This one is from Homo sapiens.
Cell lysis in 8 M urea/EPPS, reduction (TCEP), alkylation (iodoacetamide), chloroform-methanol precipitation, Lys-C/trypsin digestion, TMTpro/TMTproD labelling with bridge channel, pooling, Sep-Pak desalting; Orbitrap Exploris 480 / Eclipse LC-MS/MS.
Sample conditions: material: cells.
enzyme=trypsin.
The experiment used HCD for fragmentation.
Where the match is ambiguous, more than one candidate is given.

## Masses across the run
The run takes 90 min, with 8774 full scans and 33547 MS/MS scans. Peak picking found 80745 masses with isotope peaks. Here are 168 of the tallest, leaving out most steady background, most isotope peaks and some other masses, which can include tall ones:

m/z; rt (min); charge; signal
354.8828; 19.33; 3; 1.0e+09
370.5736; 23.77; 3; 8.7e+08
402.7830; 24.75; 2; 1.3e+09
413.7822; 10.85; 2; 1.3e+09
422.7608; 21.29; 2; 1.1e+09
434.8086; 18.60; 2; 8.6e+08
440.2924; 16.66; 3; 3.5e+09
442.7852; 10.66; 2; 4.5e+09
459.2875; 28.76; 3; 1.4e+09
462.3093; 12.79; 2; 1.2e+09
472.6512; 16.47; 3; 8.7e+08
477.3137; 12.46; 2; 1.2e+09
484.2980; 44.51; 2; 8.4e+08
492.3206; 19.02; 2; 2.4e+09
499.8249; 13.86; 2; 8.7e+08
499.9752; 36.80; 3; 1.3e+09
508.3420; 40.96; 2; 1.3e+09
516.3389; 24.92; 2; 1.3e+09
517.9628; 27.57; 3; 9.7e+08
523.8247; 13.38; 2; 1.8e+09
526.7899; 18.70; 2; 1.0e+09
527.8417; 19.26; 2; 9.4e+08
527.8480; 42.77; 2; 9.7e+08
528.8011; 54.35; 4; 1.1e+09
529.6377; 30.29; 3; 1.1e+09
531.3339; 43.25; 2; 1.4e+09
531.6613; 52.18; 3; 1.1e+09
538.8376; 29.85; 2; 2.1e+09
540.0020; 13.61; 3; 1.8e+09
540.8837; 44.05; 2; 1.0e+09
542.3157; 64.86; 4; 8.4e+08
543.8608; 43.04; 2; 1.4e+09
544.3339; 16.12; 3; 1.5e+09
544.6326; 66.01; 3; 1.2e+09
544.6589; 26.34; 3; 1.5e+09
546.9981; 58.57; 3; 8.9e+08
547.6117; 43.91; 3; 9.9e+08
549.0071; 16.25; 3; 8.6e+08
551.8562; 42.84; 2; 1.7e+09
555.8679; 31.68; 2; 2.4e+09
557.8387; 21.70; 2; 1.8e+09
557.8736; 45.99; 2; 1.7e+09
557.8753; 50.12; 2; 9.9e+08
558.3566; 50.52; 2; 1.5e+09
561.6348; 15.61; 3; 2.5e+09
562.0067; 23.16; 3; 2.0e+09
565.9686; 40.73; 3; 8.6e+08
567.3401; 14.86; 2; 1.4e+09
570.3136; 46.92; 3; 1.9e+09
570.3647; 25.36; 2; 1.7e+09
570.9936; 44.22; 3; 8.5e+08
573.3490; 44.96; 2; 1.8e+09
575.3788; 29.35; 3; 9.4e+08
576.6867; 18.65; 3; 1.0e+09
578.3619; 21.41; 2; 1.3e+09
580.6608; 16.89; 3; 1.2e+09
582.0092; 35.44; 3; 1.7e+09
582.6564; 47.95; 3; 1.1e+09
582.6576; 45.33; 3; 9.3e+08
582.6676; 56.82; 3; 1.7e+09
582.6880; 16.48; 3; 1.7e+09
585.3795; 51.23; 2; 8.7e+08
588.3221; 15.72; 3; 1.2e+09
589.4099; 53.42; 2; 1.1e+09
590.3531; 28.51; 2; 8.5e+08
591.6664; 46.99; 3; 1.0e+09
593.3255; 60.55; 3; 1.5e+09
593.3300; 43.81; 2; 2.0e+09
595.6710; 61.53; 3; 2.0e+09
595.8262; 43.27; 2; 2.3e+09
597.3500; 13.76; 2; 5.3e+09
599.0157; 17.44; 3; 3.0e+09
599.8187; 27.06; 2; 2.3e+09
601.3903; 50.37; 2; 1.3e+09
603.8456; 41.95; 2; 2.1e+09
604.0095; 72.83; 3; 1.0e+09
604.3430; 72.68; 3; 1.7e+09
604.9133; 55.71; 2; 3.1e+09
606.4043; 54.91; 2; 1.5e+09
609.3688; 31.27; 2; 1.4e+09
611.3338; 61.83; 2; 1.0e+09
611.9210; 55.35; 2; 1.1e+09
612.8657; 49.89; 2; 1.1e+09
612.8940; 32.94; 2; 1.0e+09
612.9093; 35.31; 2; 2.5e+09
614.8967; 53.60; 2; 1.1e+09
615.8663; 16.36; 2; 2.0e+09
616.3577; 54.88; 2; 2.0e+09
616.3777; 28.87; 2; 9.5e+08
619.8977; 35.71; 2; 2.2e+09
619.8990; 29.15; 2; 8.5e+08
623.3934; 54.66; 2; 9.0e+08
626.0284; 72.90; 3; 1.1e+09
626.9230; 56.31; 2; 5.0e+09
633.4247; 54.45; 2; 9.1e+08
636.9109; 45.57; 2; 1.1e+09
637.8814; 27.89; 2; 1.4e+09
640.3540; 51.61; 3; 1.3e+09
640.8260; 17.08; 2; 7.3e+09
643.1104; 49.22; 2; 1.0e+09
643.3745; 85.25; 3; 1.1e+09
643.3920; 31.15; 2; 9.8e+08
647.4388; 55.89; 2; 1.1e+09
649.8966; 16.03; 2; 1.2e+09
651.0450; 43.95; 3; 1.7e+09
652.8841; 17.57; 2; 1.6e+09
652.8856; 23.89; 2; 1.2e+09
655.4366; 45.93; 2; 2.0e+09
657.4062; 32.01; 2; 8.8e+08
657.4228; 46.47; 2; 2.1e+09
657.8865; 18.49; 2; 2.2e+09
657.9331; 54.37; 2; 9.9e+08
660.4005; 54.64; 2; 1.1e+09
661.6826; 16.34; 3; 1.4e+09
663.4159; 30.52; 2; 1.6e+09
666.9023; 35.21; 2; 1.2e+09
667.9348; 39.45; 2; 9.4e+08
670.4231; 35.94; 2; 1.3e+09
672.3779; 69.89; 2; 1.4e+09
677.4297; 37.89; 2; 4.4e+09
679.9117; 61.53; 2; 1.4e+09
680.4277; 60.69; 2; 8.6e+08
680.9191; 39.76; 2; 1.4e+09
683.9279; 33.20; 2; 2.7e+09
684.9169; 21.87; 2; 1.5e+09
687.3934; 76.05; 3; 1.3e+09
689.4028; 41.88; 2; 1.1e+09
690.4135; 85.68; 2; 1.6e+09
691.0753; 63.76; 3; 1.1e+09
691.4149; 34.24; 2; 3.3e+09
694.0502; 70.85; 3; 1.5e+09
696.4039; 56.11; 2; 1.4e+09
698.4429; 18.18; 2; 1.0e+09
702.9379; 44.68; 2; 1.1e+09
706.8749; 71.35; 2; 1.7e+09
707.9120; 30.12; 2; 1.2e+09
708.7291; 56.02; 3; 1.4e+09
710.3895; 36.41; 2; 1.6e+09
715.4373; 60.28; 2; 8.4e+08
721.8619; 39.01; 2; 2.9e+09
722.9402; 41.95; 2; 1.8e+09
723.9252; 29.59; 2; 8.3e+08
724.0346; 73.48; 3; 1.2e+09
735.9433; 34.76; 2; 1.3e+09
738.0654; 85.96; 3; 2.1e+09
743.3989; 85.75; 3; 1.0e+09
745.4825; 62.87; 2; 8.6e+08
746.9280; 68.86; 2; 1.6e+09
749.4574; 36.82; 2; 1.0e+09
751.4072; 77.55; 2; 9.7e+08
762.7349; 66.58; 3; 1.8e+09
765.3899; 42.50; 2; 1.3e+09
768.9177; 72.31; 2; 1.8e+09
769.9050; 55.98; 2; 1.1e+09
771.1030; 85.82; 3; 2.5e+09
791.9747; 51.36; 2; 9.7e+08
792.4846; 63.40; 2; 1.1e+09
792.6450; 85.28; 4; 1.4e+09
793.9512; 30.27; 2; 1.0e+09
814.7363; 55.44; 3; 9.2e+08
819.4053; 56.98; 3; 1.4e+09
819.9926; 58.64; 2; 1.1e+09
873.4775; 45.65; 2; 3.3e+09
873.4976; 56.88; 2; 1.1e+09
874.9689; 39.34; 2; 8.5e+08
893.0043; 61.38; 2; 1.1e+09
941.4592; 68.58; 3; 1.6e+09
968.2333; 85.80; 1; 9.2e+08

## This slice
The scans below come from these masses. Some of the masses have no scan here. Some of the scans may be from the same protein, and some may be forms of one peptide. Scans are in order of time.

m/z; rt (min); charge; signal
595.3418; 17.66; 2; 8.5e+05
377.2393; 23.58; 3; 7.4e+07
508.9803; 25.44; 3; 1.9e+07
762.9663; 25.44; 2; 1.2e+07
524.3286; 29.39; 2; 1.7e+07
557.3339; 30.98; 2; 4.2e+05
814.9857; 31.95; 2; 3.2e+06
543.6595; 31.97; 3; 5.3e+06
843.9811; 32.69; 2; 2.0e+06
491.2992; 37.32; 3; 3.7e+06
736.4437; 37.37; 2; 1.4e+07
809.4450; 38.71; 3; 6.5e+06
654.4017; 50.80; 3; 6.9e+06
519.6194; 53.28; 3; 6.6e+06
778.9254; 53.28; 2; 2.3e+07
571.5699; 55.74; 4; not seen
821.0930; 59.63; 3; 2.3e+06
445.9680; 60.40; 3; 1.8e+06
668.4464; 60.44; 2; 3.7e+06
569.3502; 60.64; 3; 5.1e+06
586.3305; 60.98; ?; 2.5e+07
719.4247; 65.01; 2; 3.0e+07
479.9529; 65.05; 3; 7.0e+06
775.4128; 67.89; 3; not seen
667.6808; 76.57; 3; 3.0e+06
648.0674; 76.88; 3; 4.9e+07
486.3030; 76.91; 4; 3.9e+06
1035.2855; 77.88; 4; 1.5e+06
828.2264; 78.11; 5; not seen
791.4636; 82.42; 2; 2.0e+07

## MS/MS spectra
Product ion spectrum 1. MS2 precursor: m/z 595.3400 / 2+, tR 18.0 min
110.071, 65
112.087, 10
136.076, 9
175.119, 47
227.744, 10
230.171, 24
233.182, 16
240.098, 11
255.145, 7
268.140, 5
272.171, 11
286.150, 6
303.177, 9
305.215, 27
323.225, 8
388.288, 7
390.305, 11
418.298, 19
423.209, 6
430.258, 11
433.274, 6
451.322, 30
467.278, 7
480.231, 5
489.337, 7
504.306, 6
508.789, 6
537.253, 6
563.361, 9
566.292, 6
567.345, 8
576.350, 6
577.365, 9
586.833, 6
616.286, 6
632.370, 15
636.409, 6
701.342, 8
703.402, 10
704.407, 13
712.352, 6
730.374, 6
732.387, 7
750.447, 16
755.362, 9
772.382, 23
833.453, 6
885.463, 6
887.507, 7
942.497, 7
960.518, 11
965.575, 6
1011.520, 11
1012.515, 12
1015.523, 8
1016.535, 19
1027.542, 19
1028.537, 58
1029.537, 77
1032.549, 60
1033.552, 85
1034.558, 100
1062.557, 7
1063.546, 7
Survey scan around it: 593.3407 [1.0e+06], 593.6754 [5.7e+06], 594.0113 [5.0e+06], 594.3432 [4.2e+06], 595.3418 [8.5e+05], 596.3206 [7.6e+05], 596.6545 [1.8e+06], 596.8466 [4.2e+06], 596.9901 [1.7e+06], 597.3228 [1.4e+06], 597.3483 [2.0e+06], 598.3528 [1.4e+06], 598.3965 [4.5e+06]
Annotation:
m/z 110.07: immonium H
m/z 112.09: immonium R-NH3
m/z 175.12: y1
m/z 286.15: y2-NH3
m/z 303.18: y2
m/z 305.22: whole tag
m/z 390.31: a1
m/z 418.30: b1
m/z 423.21: y3-NH3
m/z 480.23: y4-NH3
m/z 489.34: b2
m/z 537.25: y5-NH3
m/z 586.83: prec-NH3++
m/z 636.41: b3
m/z 701.34: y6
m/z 750.45: b5
m/z 755.36: y7-NH3
m/z 772.38: y7
m/z 887.51: b6
Peptide: (tmtpro)-IAFGGHQR [99%]

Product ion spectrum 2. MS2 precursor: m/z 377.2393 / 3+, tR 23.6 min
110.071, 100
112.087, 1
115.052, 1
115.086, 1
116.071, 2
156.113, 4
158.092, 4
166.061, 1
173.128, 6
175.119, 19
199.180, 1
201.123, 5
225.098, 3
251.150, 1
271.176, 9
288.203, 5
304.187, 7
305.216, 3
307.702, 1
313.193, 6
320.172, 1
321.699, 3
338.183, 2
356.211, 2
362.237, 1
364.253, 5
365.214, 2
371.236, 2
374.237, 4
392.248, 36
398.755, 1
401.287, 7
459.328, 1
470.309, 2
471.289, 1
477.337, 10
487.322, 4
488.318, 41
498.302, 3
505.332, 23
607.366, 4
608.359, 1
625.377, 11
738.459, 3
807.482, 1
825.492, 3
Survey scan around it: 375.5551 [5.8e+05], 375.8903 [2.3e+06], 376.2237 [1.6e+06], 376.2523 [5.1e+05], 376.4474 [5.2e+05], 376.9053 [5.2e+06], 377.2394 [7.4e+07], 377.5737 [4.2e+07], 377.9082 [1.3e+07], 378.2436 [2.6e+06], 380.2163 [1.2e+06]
Annotation:
m/z 110.07: immonium H
m/z 112.09: immonium R-NH3
m/z 158.09: y1-NH3
m/z 173.13: int. SI-CO
m/z 175.12: y1
m/z 201.12: int. SI
m/z 225.10: int. HS
m/z 251.15: int. LH
m/z 271.18: y2-NH3
m/z 288.20: y2
m/z 304.19: y5-H2O++
m/z 305.22: whole tag
m/z 313.19: y5++
m/z 320.17: int. LHS-H2O
m/z 321.70: b3++
m/z 338.18: int. LHS
m/z 356.21: b4-H2O++
m/z 364.25: a1
m/z 365.21: b4++
m/z 371.24: prec-H2O+++
m/z 392.25: b1
m/z 401.29: y3
m/z 470.31: y4-H2O
m/z 471.29: y4-NH3
m/z 477.34: a2
m/z 487.32: b2-H2O
m/z 488.32: y4
m/z 505.33: b2
m/z 607.37: y5-H2O
m/z 625.38: y5
m/z 738.46: y6
Peptide: (tmtpro)-SLHSIIR [99%]

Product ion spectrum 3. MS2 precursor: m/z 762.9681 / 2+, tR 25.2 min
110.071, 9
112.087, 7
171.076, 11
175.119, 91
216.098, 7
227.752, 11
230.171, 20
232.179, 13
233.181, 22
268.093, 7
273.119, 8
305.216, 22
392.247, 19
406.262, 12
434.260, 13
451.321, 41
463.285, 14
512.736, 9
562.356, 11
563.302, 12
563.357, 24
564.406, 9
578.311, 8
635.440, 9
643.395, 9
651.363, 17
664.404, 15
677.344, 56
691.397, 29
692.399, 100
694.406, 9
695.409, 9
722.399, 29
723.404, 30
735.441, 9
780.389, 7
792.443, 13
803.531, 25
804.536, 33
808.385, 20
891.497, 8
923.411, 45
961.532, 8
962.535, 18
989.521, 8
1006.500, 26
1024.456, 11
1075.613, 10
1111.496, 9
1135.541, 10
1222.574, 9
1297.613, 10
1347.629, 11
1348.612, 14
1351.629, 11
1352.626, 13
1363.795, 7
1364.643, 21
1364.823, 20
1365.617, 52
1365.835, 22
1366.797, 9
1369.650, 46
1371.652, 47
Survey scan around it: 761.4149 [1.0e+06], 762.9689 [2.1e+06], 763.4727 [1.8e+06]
Annotation:
m/z 305.22: whole tag
m/z 406.26: b1
m/z 451.32: y1
m/z 564.41: y2
m/z 635.44: y3
m/z 651.36: b4
m/z 694.41: a5
m/z 722.40: b5
m/z 803.53: y5
m/z 961.53: b8
Peptide: (tmtpro)-TSTGAPAAIK(tmtpro) [90%]

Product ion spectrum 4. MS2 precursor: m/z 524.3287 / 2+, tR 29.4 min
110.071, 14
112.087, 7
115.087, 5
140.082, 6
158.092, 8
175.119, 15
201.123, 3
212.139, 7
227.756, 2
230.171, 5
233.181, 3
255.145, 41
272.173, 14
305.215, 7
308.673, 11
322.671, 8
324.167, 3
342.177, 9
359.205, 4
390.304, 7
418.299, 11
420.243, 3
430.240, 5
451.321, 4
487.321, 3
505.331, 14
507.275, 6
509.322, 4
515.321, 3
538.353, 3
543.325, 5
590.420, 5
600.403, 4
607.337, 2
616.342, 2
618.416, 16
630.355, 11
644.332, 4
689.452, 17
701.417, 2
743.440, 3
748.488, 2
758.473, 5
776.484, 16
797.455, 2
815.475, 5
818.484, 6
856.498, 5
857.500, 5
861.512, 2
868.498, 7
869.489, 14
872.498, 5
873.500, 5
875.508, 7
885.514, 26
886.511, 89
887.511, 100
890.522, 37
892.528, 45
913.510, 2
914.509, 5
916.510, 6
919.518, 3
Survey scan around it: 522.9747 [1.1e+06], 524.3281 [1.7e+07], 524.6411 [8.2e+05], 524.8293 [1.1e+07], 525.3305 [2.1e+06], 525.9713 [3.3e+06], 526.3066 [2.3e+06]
Annotation:
m/z 112.09: immonium R-NH3
m/z 158.09: y1-NH3
m/z 175.12: y1
m/z 255.15: y2-NH3
m/z 272.17: y2
m/z 305.22: whole tag
m/z 342.18: y3-NH3
m/z 359.21: y3
m/z 390.30: a1
m/z 418.30: b1
m/z 430.24: y4
m/z 487.32: b2-H2O
m/z 505.33: b2
m/z 515.32: prec-H2O++
m/z 543.33: y5
m/z 590.42: a3
m/z 600.40: b3-H2O
m/z 618.42: b3
m/z 630.36: y6
m/z 689.45: b4
m/z 748.49: a5
m/z 758.47: b5-H2O
m/z 776.48: b5
Peptide: (tmtpro)-ISLASPR [95%]

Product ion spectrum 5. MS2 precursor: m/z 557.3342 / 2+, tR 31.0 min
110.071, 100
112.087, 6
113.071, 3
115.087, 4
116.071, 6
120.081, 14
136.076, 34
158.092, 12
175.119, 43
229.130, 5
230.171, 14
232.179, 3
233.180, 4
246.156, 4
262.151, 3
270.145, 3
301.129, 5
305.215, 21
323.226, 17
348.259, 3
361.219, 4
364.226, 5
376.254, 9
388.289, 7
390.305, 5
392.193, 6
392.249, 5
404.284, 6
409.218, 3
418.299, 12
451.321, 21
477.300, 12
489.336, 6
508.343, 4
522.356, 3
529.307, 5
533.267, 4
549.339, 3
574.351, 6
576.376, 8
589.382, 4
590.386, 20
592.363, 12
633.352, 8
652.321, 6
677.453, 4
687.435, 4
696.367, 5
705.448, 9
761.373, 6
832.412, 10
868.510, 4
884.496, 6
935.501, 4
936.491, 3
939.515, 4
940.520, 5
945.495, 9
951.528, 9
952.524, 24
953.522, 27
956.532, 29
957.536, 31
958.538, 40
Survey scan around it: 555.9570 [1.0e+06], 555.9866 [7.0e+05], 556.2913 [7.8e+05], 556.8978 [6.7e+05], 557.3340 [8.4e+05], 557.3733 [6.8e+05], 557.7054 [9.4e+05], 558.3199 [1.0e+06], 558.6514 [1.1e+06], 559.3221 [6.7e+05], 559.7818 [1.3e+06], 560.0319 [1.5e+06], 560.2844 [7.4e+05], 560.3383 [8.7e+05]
Annotation:
m/z 112.09: immonium R-NH3
m/z 136.08: immonium Y
m/z 158.09: y1-NH3
m/z 175.12: y1
m/z 229.13: y2-NH3
m/z 246.16: y2
m/z 305.22: whole tag
m/z 390.31: a1
m/z 392.19: y3-NH3
m/z 409.22: y3
m/z 418.30: b1
m/z 574.35: b3-H2O
m/z 592.36: b3
m/z 677.45: a4
m/z 687.44: b4-H2O
m/z 696.37: y6
m/z 705.45: b4
m/z 868.51: b5
Peptide: (tmtpro)-ISSIYAR [98%]

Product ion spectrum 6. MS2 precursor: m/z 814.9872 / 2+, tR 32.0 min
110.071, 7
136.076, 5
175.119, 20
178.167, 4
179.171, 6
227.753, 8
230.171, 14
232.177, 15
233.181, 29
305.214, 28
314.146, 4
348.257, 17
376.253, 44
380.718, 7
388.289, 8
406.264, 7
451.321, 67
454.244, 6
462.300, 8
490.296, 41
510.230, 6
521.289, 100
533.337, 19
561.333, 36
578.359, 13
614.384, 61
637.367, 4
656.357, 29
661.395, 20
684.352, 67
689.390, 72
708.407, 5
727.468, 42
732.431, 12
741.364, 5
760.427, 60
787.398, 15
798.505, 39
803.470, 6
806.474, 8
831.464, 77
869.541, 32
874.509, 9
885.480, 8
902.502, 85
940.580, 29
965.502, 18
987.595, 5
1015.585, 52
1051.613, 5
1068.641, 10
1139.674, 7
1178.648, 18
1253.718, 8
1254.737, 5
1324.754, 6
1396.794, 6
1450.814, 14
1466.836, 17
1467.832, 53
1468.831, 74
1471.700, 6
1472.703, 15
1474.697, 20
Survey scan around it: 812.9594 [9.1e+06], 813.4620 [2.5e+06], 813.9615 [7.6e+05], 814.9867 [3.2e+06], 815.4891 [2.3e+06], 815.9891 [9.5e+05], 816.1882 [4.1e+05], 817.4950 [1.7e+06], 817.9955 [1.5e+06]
Annotation:
m/z 136.08: immonium Y
m/z 305.21: whole tag
m/z 314.15: int. NAQ
m/z 348.26: a1
m/z 376.25: b1
m/z 451.32: y1
m/z 462.30: a2
m/z 490.30: b2
m/z 533.34: a3
m/z 561.33: b3
m/z 614.38: y2
m/z 661.40: a4
m/z 689.39: b4
m/z 727.47: y3
m/z 732.43: a5
m/z 760.43: b5
m/z 798.51: y4
m/z 803.47: a6
m/z 806.47: prec-NH3++
m/z 831.46: b6
m/z 869.54: y5
m/z 874.51: a7
m/z 885.48: b7-NH3
m/z 902.50: b7
m/z 940.58: y6
m/z 987.60: a8
m/z 1015.59: b8
m/z 1051.61: y7-NH3
m/z 1068.64: y7
m/z 1139.67: y8
m/z 1178.65: b9
m/z 1253.72: y9
Peptide: (tmtpro)-ANAQAAALYK(tmtpro) [99%]

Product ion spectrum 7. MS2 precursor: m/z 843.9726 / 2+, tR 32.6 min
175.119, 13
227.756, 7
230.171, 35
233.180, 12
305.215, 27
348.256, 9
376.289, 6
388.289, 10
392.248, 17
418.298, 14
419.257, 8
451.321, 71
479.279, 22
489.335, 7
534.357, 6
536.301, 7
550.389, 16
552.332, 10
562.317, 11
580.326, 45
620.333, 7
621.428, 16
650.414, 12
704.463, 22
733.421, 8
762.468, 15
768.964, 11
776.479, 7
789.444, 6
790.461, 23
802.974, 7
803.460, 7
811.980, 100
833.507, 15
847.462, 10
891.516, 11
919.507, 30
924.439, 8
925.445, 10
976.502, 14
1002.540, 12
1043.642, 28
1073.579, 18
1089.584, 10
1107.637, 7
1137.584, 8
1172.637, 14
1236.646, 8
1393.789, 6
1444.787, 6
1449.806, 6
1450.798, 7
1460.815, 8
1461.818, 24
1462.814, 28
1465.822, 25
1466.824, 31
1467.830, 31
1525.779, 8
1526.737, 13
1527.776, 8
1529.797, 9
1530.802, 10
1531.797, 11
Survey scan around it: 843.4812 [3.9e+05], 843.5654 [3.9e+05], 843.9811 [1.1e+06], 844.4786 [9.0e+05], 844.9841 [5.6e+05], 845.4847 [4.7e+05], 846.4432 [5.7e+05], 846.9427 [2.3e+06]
Annotation:
m/z 305.22: whole tag
m/z 419.26: b1
m/z 451.32: y1
m/z 534.36: y2-CH4SO
m/z 620.33: b3
m/z 733.42: b4
m/z 847.46: b5
m/z 976.50: b6
m/z 1089.58: b7
Peptide: (tmtpro)-NNSLNELM(ox)K(tmtpro) [90%]
Probable co-eluting peptide: (tmtpro)-SSTPIEM(ox)AVK(tmtpro), charge 2, m/z 843.98; its peaks: b2 479.28, y2 550.39, b3 580.33, y3 621.43, b5 790.46, b6 919.51, y7 1107.64, b8 1137.58, b9 1236.65

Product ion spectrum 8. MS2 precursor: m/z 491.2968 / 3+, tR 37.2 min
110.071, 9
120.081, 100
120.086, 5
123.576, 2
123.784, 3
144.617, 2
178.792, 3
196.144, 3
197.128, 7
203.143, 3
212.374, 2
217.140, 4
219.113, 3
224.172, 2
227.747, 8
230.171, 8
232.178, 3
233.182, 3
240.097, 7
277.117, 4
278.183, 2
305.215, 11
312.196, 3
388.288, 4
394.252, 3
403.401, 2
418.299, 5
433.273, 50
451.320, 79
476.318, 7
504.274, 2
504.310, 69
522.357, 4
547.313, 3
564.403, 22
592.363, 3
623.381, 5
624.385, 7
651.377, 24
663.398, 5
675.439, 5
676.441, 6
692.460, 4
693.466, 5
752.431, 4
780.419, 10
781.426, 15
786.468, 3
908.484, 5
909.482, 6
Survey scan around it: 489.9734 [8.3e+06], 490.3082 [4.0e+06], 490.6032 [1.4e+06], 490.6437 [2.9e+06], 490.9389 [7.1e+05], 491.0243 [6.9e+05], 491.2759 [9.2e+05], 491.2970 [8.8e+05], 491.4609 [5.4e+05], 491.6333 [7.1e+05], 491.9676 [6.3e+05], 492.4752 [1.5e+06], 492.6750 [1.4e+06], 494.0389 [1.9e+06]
Annotation:
m/z 120.08: immonium F
m/z 219.11: int. AF
m/z 277.12: int. FE
m/z 305.22: whole tag
m/z 433.27: b1
m/z 451.32: y1
m/z 476.32: a2
m/z 504.31: b2
m/z 564.40: y2
m/z 623.38: a3
m/z 651.38: b3
m/z 675.44: y3-NH3
m/z 692.46: y3
m/z 752.43: a4
m/z 780.42: b4
m/z 908.48: b5
Peptide: (tmtpro)-QAFEQIK(tmtpro) [98%]

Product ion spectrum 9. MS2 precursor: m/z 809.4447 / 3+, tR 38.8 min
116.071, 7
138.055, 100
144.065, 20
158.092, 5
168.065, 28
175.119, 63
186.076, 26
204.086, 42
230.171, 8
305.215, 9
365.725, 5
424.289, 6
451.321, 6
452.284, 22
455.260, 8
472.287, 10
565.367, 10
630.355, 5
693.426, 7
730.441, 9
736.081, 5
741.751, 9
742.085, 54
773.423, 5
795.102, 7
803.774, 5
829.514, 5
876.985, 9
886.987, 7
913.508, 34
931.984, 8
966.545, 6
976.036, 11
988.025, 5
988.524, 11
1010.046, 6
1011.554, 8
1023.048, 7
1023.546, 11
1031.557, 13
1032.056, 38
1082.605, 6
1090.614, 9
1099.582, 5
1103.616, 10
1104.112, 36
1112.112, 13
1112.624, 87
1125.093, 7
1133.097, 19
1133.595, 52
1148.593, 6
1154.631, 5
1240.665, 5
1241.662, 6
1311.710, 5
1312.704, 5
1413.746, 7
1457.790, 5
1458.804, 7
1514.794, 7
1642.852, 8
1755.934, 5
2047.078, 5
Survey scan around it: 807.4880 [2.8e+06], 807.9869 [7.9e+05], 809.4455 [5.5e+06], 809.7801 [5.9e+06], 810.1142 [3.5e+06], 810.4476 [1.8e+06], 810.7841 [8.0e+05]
Annotation:
m/z 138.06: HexNAc fragment oxonium
m/z 144.07: HexNAc fragment oxonium
m/z 158.09: y1-NH3
m/z 168.07: HexNAc-2H2O oxonium
m/z 175.12: y1
m/z 186.08: HexNAc-H2O oxonium
m/z 204.09: HexNAc oxonium
m/z 305.22: whole tag
m/z 424.29: a1
m/z 452.28: b1
m/z 455.26: y4-NH3
m/z 472.29: y4
m/z 565.37: b2
m/z 630.36: y6
m/z 693.43: b3
m/z 741.75: Y0+++
m/z 913.51: y9
m/z 966.55: b6
m/z 1112.11: Y0++
m/z 1154.63: b8
m/z 1240.67: y12-NH3
m/z 1241.66: y12-NH3 isotope
m/z 1311.71: y13-NH3
m/z 1312.70: y13-NH3 isotope
Peptide: (tmtpro)-FIQTTASTRPSVSAPTVR and O-linked sugar of composition HexNAc1 (+203.079 Da), position not fixed by the fragments [90%]

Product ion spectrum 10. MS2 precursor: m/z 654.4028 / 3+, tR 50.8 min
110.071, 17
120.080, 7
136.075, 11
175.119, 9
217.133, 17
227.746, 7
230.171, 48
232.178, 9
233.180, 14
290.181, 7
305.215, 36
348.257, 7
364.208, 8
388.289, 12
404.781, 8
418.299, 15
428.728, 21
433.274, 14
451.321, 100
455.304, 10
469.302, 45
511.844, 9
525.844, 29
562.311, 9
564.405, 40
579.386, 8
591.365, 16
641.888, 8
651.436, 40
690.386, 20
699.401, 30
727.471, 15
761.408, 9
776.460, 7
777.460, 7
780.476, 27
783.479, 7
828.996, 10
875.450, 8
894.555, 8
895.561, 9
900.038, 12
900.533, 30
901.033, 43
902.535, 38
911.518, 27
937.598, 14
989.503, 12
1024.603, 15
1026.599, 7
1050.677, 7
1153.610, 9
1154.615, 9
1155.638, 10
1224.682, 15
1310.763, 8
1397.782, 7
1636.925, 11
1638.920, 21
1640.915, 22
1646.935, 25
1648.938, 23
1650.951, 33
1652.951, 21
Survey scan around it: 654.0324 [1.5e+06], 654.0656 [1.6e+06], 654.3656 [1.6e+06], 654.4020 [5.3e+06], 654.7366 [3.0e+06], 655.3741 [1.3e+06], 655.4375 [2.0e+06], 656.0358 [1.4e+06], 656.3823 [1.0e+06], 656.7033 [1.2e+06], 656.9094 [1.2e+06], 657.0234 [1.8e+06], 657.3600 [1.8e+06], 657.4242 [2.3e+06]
Annotation:
m/z 305.22: whole tag
m/z 404.78: b2++
m/z 451.32: y1
m/z 469.30: b3++
m/z 525.84: b4++
m/z 564.41: y2
m/z 591.37: b5++
m/z 651.44: y3
m/z 699.40: b7++
m/z 780.48: y4
m/z 911.52: y5
m/z 937.60: b3
m/z 1024.60: y6
m/z 1050.68: b4
m/z 1224.68: y8
m/z 1310.76: b6
Peptide: (tmtpro)-K(tmtpro)AEIMESIK(tmtpro) [99%]

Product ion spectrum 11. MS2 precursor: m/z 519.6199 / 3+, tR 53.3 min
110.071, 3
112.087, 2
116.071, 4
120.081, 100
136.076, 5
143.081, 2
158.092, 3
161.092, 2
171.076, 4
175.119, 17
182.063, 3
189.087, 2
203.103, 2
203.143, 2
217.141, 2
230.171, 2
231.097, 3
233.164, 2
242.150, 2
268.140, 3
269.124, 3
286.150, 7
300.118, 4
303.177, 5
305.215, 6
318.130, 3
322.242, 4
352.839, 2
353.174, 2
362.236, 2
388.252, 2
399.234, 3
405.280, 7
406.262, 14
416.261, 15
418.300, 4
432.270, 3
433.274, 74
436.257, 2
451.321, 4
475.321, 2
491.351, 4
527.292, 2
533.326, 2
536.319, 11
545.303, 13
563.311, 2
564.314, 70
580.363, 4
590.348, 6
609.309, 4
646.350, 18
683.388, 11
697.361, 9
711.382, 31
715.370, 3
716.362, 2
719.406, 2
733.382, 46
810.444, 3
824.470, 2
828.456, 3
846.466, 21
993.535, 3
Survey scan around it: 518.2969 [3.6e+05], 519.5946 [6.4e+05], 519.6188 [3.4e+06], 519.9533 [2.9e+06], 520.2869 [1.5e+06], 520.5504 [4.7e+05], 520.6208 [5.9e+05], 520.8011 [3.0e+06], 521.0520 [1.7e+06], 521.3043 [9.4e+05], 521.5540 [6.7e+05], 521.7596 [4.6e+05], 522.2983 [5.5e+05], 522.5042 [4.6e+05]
Annotation:
m/z 112.09: immonium R-NH3
m/z 120.08: immonium F
m/z 158.09: y1-NH3
m/z 161.09: int. ST-CO
m/z 171.08: int. ST-H2O
m/z 175.12: y1
m/z 189.09: int. ST
m/z 203.10: int. TE-CO
m/z 231.10: int. TE
m/z 242.15: int. LQ
m/z 286.15: y2-NH3
m/z 300.12: int. STE-H2O
m/z 303.18: y2
m/z 305.22: whole tag
m/z 318.13: int. STE
m/z 399.23: y3-NH3
m/z 405.28: a1
m/z 416.26: y3
m/z 433.27: b1
m/z 527.29: y4-H2O
m/z 536.32: a2
m/z 545.30: y4
m/z 564.31: b2
m/z 646.35: y5
m/z 683.39: a3
m/z 711.38: b3
m/z 715.37: y6-H2O
m/z 716.36: y6-NH3
m/z 733.38: y6
m/z 824.47: b4
m/z 828.46: y7-H2O
m/z 846.47: y7
m/z 993.54: y8
Peptide: (tmtpro)-QMFLSTELQR [99%]

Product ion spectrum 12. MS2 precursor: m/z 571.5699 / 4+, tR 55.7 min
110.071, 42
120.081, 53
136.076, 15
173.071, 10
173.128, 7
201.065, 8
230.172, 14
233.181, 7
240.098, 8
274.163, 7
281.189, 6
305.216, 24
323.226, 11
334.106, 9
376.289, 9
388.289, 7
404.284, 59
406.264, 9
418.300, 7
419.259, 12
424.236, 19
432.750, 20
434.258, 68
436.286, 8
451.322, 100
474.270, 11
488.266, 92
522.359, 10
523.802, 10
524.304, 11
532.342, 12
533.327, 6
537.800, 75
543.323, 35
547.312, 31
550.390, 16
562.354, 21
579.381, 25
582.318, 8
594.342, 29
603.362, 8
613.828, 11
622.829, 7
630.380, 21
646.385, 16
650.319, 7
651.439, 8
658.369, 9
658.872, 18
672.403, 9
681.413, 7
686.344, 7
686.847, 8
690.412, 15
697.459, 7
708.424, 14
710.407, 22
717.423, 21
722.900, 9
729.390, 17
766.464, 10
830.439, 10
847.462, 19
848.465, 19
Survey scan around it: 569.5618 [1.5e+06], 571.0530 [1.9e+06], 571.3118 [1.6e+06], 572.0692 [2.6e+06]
Annotation:
m/z 110.07: immonium H
m/z 136.08: immonium Y
m/z 305.22: whole tag
m/z 418.30: b1
m/z 424.24: b4++
m/z 451.32: y1
m/z 488.27: b5++
m/z 537.80: b6++
m/z 562.35: y2-NH3
m/z 579.38: y2
m/z 594.34: b7++
m/z 658.37: b8++
m/z 658.87: b8++ isotope
m/z 690.41: y3-H2O
m/z 708.42: y3
m/z 710.41: b3
m/z 847.46: b4
m/z 848.47: b4 isotope
Peptide: (tmtpro)-LEYHQVIQQMEQK(tmtpro) picked at isotope +1 [98%]

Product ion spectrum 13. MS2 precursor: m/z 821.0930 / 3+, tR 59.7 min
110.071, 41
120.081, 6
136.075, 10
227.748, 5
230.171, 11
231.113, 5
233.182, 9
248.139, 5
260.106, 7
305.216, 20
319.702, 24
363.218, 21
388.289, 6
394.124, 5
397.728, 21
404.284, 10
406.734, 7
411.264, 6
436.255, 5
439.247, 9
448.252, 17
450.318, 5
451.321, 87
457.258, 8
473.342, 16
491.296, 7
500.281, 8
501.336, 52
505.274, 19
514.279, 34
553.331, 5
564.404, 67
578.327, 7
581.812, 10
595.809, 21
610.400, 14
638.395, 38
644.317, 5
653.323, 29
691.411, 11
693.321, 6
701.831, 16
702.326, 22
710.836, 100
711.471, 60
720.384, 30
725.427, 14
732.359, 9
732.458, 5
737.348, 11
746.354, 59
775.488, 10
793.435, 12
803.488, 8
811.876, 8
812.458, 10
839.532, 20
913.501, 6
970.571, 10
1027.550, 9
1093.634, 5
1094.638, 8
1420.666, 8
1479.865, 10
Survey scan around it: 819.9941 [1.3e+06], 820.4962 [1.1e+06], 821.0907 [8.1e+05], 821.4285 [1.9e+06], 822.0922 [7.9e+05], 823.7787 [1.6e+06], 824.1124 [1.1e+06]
Annotation:
m/z 110.07: immonium H
m/z 120.08: immonium F
m/z 136.08: immonium Y
m/z 260.11: int. MQ
m/z 305.22: whole tag
m/z 319.70: b3++
m/z 363.22: b4++
m/z 394.12: int. YDD
m/z 397.73: b5-H2O++
m/z 406.73: b5++
m/z 448.25: b6-H2O++
m/z 451.32: y1
m/z 457.26: b6++
m/z 473.34: a2
m/z 501.34: b2
m/z 505.27: b7-H2O++
m/z 514.28: b7++
m/z 564.40: y2
m/z 595.81: b8++
m/z 610.40: a3
m/z 638.40: b3
m/z 644.32: b9-H2O++
m/z 653.32: b9++
m/z 701.83: b10-H2O++
m/z 702.33: b10-NH3++
m/z 710.84: b10++
m/z 711.47: y3
m/z 725.43: b4
m/z 737.35: b11-H2O++
m/z 746.35: b11++
m/z 811.88: b12++
m/z 812.46: b5
m/z 839.53: y4
m/z 913.50: b6
m/z 970.57: y5
m/z 1027.55: b7
m/z 1420.67: b10
Peptide: (tmtpro)-PVHSSTNYDDAMQFLK(tmtpro) [99%]

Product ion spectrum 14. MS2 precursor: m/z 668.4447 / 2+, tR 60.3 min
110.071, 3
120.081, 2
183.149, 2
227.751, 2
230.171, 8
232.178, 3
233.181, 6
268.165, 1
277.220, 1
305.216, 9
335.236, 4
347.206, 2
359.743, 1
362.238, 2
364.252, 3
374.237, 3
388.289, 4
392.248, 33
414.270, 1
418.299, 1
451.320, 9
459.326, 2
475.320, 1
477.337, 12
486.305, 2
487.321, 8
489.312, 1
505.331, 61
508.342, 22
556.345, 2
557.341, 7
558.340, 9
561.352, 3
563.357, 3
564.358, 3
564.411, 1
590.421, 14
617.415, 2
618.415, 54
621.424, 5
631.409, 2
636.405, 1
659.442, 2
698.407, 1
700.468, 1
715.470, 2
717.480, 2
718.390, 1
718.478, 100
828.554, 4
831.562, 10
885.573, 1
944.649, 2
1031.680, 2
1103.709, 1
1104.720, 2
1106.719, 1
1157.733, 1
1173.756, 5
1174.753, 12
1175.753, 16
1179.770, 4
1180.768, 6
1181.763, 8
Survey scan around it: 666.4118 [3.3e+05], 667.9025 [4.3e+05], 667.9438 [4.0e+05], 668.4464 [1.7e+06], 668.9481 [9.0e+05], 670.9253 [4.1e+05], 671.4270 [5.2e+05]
Annotation:
m/z 268.17: int. PLG
m/z 305.22: whole tag
m/z 359.74: y4++
m/z 364.25: a1
m/z 392.25: b1
m/z 451.32: y1
m/z 477.34: a2
m/z 487.32: b2-H2O
m/z 505.33: b2
m/z 508.34: y2
m/z 590.42: a3
m/z 618.42: b3
m/z 621.42: y3
m/z 659.44: prec-H2O++
m/z 700.47: y4-H2O
m/z 715.47: b4
m/z 718.48: y4
m/z 828.55: b5
m/z 831.56: y5
m/z 885.57: b6
m/z 944.65: y6
Peptide: (tmtpro)-SLIPLGK(tmtpro) [95%]

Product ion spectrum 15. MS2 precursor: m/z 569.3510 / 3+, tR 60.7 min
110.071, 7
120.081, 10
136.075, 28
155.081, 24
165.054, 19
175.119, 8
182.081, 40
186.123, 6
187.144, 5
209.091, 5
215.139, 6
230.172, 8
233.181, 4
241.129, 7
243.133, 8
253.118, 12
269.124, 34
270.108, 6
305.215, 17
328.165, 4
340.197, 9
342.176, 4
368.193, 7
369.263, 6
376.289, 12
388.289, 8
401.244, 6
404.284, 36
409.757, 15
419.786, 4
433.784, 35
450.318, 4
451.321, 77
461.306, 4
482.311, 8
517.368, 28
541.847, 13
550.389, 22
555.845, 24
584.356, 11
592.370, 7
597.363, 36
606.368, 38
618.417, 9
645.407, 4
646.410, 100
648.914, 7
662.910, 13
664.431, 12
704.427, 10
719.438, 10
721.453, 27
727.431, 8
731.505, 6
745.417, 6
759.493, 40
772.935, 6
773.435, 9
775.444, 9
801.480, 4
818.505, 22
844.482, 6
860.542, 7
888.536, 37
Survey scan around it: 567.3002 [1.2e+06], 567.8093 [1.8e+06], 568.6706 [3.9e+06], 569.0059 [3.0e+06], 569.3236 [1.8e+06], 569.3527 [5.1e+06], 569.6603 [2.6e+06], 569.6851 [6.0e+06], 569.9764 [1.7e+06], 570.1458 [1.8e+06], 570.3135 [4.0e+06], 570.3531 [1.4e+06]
Annotation:
m/z 155.08: int. PG
m/z 215.14: int. LE-CO
m/z 243.13: int. LE
m/z 269.12: int. PGN
m/z 305.22: whole tag
m/z 368.19: int. PGNV
m/z 376.29: a1
m/z 401.24: y5-NH3++
m/z 404.28: b1
m/z 409.76: y5++
m/z 451.32: y1
m/z 517.37: b2
m/z 550.39: y2
m/z 618.42: a3
m/z 646.41: b3
m/z 664.43: y3
m/z 704.43: y4-NH3
m/z 721.45: y4
m/z 759.49: b4
m/z 801.48: y5-NH3
m/z 818.51: y5
m/z 860.54: a5
m/z 888.54: b5
Peptide: (tmtpro)-VLELEPGNVK(tmtpro) [99%]

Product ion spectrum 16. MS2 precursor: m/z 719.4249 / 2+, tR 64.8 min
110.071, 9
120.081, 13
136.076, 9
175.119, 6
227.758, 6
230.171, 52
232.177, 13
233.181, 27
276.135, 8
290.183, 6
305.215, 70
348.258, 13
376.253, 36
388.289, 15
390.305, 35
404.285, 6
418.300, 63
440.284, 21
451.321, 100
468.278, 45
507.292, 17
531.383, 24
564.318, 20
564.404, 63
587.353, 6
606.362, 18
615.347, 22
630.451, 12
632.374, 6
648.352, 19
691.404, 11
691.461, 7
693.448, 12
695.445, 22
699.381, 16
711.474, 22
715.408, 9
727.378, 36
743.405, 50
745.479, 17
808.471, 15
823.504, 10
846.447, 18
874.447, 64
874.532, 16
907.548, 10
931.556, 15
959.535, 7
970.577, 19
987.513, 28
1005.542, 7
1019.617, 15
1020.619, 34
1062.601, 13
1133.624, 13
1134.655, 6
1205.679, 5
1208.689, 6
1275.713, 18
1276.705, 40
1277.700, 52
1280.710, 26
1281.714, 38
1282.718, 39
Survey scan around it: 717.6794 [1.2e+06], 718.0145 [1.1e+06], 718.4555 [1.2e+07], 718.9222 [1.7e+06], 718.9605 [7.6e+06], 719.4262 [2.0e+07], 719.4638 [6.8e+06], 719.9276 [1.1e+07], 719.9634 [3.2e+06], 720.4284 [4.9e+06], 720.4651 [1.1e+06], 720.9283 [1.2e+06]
Annotation:
m/z 120.08: immonium F
m/z 136.08: immonium Y
m/z 305.22: whole tag
m/z 348.26: a1
m/z 376.25: b1
m/z 451.32: y1
m/z 507.29: b2
m/z 564.32: b3
m/z 564.40: y2
m/z 699.38: a4
m/z 711.47: y3
m/z 727.38: b4
m/z 846.45: a5
m/z 874.45: b5
m/z 874.53: y4
m/z 931.56: y5
m/z 1062.60: y6
Peptide: (tmtpro)-AMGYFLK(tmtpro) [99%]

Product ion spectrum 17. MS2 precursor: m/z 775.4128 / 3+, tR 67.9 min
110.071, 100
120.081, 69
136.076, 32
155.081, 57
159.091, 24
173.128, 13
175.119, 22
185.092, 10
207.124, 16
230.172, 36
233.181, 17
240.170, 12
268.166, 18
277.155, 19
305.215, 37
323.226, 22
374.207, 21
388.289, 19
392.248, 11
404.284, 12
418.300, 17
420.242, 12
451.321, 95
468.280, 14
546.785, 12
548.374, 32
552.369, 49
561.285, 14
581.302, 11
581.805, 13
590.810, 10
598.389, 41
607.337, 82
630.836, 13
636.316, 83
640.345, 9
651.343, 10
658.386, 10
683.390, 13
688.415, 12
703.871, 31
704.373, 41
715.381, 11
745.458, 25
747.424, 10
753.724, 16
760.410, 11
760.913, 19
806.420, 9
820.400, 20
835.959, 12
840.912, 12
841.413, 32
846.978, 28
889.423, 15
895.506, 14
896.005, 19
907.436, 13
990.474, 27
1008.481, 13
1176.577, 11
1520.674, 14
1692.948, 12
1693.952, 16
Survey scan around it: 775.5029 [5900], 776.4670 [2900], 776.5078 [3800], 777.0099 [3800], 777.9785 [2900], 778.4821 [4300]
Annotation:
m/z 120.08: immonium F
m/z 305.22: whole tag
m/z 392.25: a1
m/z 420.24: b1
m/z 451.32: y1
m/z 598.39: y2
m/z 636.32: b3
m/z 745.46: y3
m/z 820.40: b5
m/z 835.96: y13-H2O++
m/z 889.42: b6-H2O
m/z 907.44: b6
m/z 990.47: b7-H2O
m/z 1008.48: b7
m/z 1176.58: b9-H2O
Peptide: (tmtpro)-DSEPSSTVSLNGTFFK(tmtpro) [99%]

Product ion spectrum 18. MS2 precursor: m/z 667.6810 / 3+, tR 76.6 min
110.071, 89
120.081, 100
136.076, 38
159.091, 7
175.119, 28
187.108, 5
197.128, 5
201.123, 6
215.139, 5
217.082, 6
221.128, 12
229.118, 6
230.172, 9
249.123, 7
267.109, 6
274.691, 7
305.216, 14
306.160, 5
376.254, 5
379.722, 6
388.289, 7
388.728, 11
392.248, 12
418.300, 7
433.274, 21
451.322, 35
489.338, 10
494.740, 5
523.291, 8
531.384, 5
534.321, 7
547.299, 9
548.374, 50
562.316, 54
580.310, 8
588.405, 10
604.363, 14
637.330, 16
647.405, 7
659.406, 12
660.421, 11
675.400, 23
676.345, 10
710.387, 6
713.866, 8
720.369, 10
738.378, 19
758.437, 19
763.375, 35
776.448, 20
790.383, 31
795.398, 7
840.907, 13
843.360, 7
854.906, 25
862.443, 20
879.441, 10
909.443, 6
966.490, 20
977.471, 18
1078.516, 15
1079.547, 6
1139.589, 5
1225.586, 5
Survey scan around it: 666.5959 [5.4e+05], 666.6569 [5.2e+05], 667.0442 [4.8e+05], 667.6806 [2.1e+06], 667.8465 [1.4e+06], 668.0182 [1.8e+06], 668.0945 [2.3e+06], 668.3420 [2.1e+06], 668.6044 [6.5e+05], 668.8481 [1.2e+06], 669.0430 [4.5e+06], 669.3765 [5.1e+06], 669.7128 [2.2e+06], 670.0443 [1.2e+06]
Annotation:
m/z 120.08: immonium F
m/z 175.12: y1
m/z 187.11: int. VS
m/z 197.13: int. IT-H2O
m/z 215.14: int. IT
m/z 217.08: int. TD
m/z 221.13: int. TF-CO
m/z 249.12: int. TF
m/z 305.22: whole tag
m/z 306.16: y2
m/z 433.27: b1
m/z 534.32: a2
m/z 547.30: y4
m/z 562.32: b2
m/z 647.41: a3
m/z 675.40: b3
m/z 676.35: y5
m/z 720.37: y12++
m/z 758.44: b4-H2O
m/z 763.38: y6
m/z 776.45: b4
m/z 862.44: y7
m/z 977.47: y8
m/z 1078.52: y9
m/z 1139.59: b7
m/z 1225.59: y10
Peptide: (tmtpro)-QEITFTDVSEQLMR [99%]

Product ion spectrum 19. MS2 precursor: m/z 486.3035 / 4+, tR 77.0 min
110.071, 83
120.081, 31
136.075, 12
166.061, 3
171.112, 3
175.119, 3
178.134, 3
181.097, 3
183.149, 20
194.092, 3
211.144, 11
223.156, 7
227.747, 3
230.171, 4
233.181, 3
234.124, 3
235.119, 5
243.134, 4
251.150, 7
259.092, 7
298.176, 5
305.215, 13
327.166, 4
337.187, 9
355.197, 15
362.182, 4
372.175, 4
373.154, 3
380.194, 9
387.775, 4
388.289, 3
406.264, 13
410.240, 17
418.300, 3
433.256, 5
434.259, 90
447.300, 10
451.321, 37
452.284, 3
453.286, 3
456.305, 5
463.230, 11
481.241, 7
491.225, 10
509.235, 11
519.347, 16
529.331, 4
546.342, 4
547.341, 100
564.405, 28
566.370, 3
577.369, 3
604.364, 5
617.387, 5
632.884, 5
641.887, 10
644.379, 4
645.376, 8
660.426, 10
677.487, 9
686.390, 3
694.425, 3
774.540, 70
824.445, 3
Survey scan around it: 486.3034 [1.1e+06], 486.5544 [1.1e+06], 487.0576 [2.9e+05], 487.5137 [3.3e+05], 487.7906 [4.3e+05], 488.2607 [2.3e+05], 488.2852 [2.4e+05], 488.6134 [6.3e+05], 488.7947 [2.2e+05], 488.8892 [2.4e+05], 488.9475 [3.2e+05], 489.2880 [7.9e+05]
Annotation:
m/z 110.07: immonium H
m/z 183.15: int. PI-CO
m/z 211.14: int. PI
m/z 223.16: int. LH-CO
m/z 235.12: int. HP
m/z 243.13: int. IE
m/z 251.15: int. LH
m/z 259.09: int. EE
m/z 305.22: whole tag
m/z 362.18: int. ELH-H2O
m/z 372.18: int. IEE
m/z 380.19: int. ELH
m/z 387.78: y4++
m/z 406.26: a1
m/z 434.26: b1
m/z 451.32: y1
m/z 456.31: y5++
m/z 509.24: int. EELH
m/z 519.35: a2
m/z 529.33: b2-H2O
m/z 547.34: b2
m/z 564.41: y2
m/z 577.37: y7++
m/z 632.88: y8-H2O++
m/z 641.89: y8++
m/z 660.43: b3
m/z 677.49: y3
m/z 774.54: y4
Peptide: (tmtpro)-ELIEELHPIIK(tmtpro) [99%]

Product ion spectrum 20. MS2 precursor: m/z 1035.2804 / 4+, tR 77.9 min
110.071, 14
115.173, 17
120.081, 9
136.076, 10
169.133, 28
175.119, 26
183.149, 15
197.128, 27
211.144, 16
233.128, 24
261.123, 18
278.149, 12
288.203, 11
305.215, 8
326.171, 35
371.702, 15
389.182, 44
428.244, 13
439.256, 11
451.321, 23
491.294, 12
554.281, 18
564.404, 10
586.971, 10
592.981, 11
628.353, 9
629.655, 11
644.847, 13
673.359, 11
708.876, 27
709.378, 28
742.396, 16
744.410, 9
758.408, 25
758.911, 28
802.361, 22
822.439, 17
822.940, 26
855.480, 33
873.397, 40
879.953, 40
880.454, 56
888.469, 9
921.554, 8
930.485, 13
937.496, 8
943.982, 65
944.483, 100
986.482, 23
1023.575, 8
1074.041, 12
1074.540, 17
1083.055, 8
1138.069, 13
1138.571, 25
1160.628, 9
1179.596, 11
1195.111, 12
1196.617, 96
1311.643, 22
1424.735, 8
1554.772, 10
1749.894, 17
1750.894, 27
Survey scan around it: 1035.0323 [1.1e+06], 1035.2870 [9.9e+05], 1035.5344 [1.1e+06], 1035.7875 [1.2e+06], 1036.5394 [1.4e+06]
Annotation:
m/z 110.07: immonium H
m/z 136.08: immonium Y
m/z 169.13: int. PV-CO
m/z 175.12: y1
m/z 183.15: int. LP-CO
m/z 197.13: int. PV
m/z 211.14: int. LP
m/z 233.13: int. PY-CO
m/z 261.12: int. PY
m/z 305.22: whole tag
m/z 326.17: int. PVE
m/z 371.70: b3++
m/z 389.18: int. QPY
m/z 428.24: b4++
m/z 439.26: int. LPVE
m/z 491.29: b1
m/z 554.28: int. PVEID
m/z 586.97: b13+++
m/z 628.35: b2
m/z 629.66: b14+++
m/z 644.85: b8++
m/z 673.36: b9++
m/z 708.88: b10++
m/z 709.38: b10++ isotope
m/z 742.40: b3
m/z 758.41: b11++
m/z 758.91: b11++ isotope
m/z 802.36: y7
m/z 822.44: b12++
m/z 822.94: b12++ isotope
m/z 855.48: b4
m/z 873.40: y8
m/z 879.95: b13++
m/z 880.45: b13++ isotope
m/z 943.98: b14++
m/z 944.48: b14++ isotope
m/z 986.48: y9
m/z 1023.58: b6
m/z 1074.04: b16++
m/z 1074.54: b16++ isotope
m/z 1138.07: b17++
m/z 1138.57: b17++ isotope
m/z 1160.63: b7
m/z 1196.62: y11
m/z 1311.64: y12
m/z 1424.74: y13
m/z 1749.89: y16
m/z 1750.89: y16 isotope
Peptide: (tmtpro)-WHNLPAHQGAVQDQPYQLPVEIDPLIASNTGMHR picked at isotope +1 [70%]; else (tmtpro)-WHNLPAHQGAVQDQPYQ(deam)LPVEIDPLIASNTGMHR [15%]; else something unlisted [15%]

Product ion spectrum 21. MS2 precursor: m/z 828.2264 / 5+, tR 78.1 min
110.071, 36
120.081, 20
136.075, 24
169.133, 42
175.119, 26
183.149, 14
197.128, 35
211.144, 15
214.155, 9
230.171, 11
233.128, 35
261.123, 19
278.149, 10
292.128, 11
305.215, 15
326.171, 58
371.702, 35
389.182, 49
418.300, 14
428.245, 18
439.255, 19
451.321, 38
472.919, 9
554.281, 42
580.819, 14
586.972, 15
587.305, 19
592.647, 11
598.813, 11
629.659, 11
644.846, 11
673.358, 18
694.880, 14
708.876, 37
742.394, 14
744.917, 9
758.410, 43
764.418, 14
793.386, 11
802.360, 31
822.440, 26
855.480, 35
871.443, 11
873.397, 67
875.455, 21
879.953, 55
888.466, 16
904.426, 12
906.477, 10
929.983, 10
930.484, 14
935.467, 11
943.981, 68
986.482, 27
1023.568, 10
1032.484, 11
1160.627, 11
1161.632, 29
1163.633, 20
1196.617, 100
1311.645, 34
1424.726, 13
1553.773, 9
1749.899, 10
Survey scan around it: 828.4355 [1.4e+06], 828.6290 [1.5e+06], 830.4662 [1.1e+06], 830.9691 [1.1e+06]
Annotation:
m/z 110.07: immonium H
m/z 136.08: immonium Y
m/z 169.13: int. PV-CO
m/z 175.12: y1
m/z 183.15: int. LP-CO
m/z 197.13: int. PV
m/z 211.14: int. LP
m/z 233.13: int. PY-CO
m/z 261.12: int. PY
m/z 292.13: int. YQ
m/z 305.22: whole tag
m/z 326.17: int. PVE
m/z 371.70: b3++
m/z 389.18: int. QPY
m/z 428.25: b4++
m/z 439.26: int. LPVE
m/z 472.92: b10+++
m/z 554.28: int. PVEID
m/z 580.82: b7++
m/z 586.97: b13+++
m/z 587.31: b13+++ isotope
m/z 598.81: y11++
m/z 629.66: b14+++
m/z 644.85: b8++
m/z 673.36: b9++
m/z 708.88: b10++
m/z 742.39: b3
m/z 758.41: b11++
m/z 802.36: y7
m/z 822.44: b12++
m/z 855.48: b4
m/z 871.44: b13-NH3++
m/z 873.40: y8
m/z 875.46: y16++
m/z 879.95: b13++
m/z 935.47: b14-NH3++
m/z 943.98: b14++
m/z 986.48: y9
m/z 1023.57: b6
m/z 1160.63: b7
m/z 1196.62: y11
m/z 1311.65: y12
m/z 1424.73: y13
m/z 1553.77: y14
m/z 1749.90: y16
Peptide: (tmtpro)-WHNLPAHQGAVQDQPYQLPVEIDPLIASNTGMHR [99%]

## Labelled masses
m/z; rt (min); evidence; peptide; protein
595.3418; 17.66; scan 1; (tmtpro)-IAFGGHQR; SMC1A
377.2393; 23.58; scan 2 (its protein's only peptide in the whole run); (tmtpro)-SLHSIIR; TTLL12 (rests on one peptide)
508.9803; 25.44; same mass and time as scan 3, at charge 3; (tmtpro)-TSTGAPAAIK(tmtpro); CAPG
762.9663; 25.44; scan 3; (tmtpro)-TSTGAPAAIK(tmtpro); CAPG
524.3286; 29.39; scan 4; (tmtpro)-ISLASPR; LRBA (or a close relative)
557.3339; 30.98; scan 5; (tmtpro)-ISSIYAR; SMC1A
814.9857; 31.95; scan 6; (tmtpro)-ANAQAAALYK(tmtpro); CAPG
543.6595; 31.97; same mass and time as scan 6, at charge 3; (tmtpro)-ANAQAAALYK(tmtpro); CAPG
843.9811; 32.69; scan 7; (tmtpro)-NNSLNELM(ox)K(tmtpro); SBNO1
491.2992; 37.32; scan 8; (tmtpro)-QAFEQIK(tmtpro); SMC1A
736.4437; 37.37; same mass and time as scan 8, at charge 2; (tmtpro)-QAFEQIK(tmtpro); SMC1A
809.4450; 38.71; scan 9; (tmtpro)-FIQTTASTRPSVSAPTVR with O-linked sugar of composition HexNAc1 (+203.079 Da); the site is not settled; SBNO1
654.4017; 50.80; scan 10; (tmtpro)-K(tmtpro)AEIMESIK(tmtpro); SMC1A
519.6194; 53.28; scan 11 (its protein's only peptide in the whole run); (tmtpro)-QMFLSTELQR; TEFM (rests on one peptide)
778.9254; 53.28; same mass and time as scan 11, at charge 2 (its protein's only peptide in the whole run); (tmtpro)-QMFLSTELQR; TEFM (rests on one peptide)
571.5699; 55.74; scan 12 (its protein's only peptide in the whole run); (tmtpro)-LEYHQVIQQMEQK(tmtpro) picked at isotope +1; NUCB2 (rests on one peptide)
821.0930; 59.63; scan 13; (tmtpro)-PVHSSTNYDDAMQFLK(tmtpro); ZNF148
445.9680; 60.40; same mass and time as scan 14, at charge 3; (tmtpro)-SLIPLGK(tmtpro); LRBA (or a close relative)
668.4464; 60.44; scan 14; (tmtpro)-SLIPLGK(tmtpro); LRBA (or a close relative)
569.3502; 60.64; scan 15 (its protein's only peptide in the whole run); (tmtpro)-VLELEPGNVK(tmtpro); SPAG1 (rests on one peptide)
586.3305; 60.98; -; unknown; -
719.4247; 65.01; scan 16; (tmtpro)-AMGYFLK(tmtpro); LRBA
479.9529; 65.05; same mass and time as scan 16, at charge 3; (tmtpro)-AMGYFLK(tmtpro); LRBA
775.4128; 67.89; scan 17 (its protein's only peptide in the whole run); (tmtpro)-DSEPSSTVSLNGTFFK(tmtpro); TTF2 (rests on one peptide)
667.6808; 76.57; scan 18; (tmtpro)-QEITFTDVSEQLMR; ZNF148
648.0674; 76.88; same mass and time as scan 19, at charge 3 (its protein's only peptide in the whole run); (tmtpro)-ELIEELHPIIK(tmtpro); FRYL (rests on one peptide)
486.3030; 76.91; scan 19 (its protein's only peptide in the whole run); (tmtpro)-ELIEELHPIIK(tmtpro); FRYL (rests on one peptide)
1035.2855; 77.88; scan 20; (tmtpro)-WHNLPAHQGAVQDQPYQLPVEIDPLIASNTGMHR picked at isotope +1 (modification uncertain); LRBA
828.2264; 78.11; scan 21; (tmtpro)-WHNLPAHQGAVQDQPYQLPVEIDPLIASNTGMHR; LRBA
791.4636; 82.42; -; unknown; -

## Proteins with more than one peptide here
- Scans 1, 5, 8 and 10: 4 peptides of Structural maintenance of chromosomes protein 1A (SMC1A, Q14683). These scans cover residues 500-508, 628-635, 969-975 and 1057-1063 of its 1233 residues.
- Scans 3 and 6: 2 peptides of Macrophage-capping protein (CAPG, P40121). These scans cover residues 128-137 and 244-253 of its 348 residues.
- Scans 4, 14, 16, 20 and 21: 4 peptides of Lipopolysaccharide-responsive and beige-like anchor protein (LRBA, P50851). These scans cover residues 742-748, 1477-1483, 2197-2203 and 2550-2583 of its 2863 residues. 2 of the peptides could also come from a close relative.
- Scans 7 and 9: 2 peptides of Protein strawberry notch homolog 1 (SBNO1, A3KN83). These scans cover residues 123-140 and 160-168 of its 1393 residues.
- Scans 13 and 18: 2 peptides of Zinc finger protein 148 (ZNF148, Q9UQR1). These scans cover residues 116-129 and 457-472 of its 794 residues.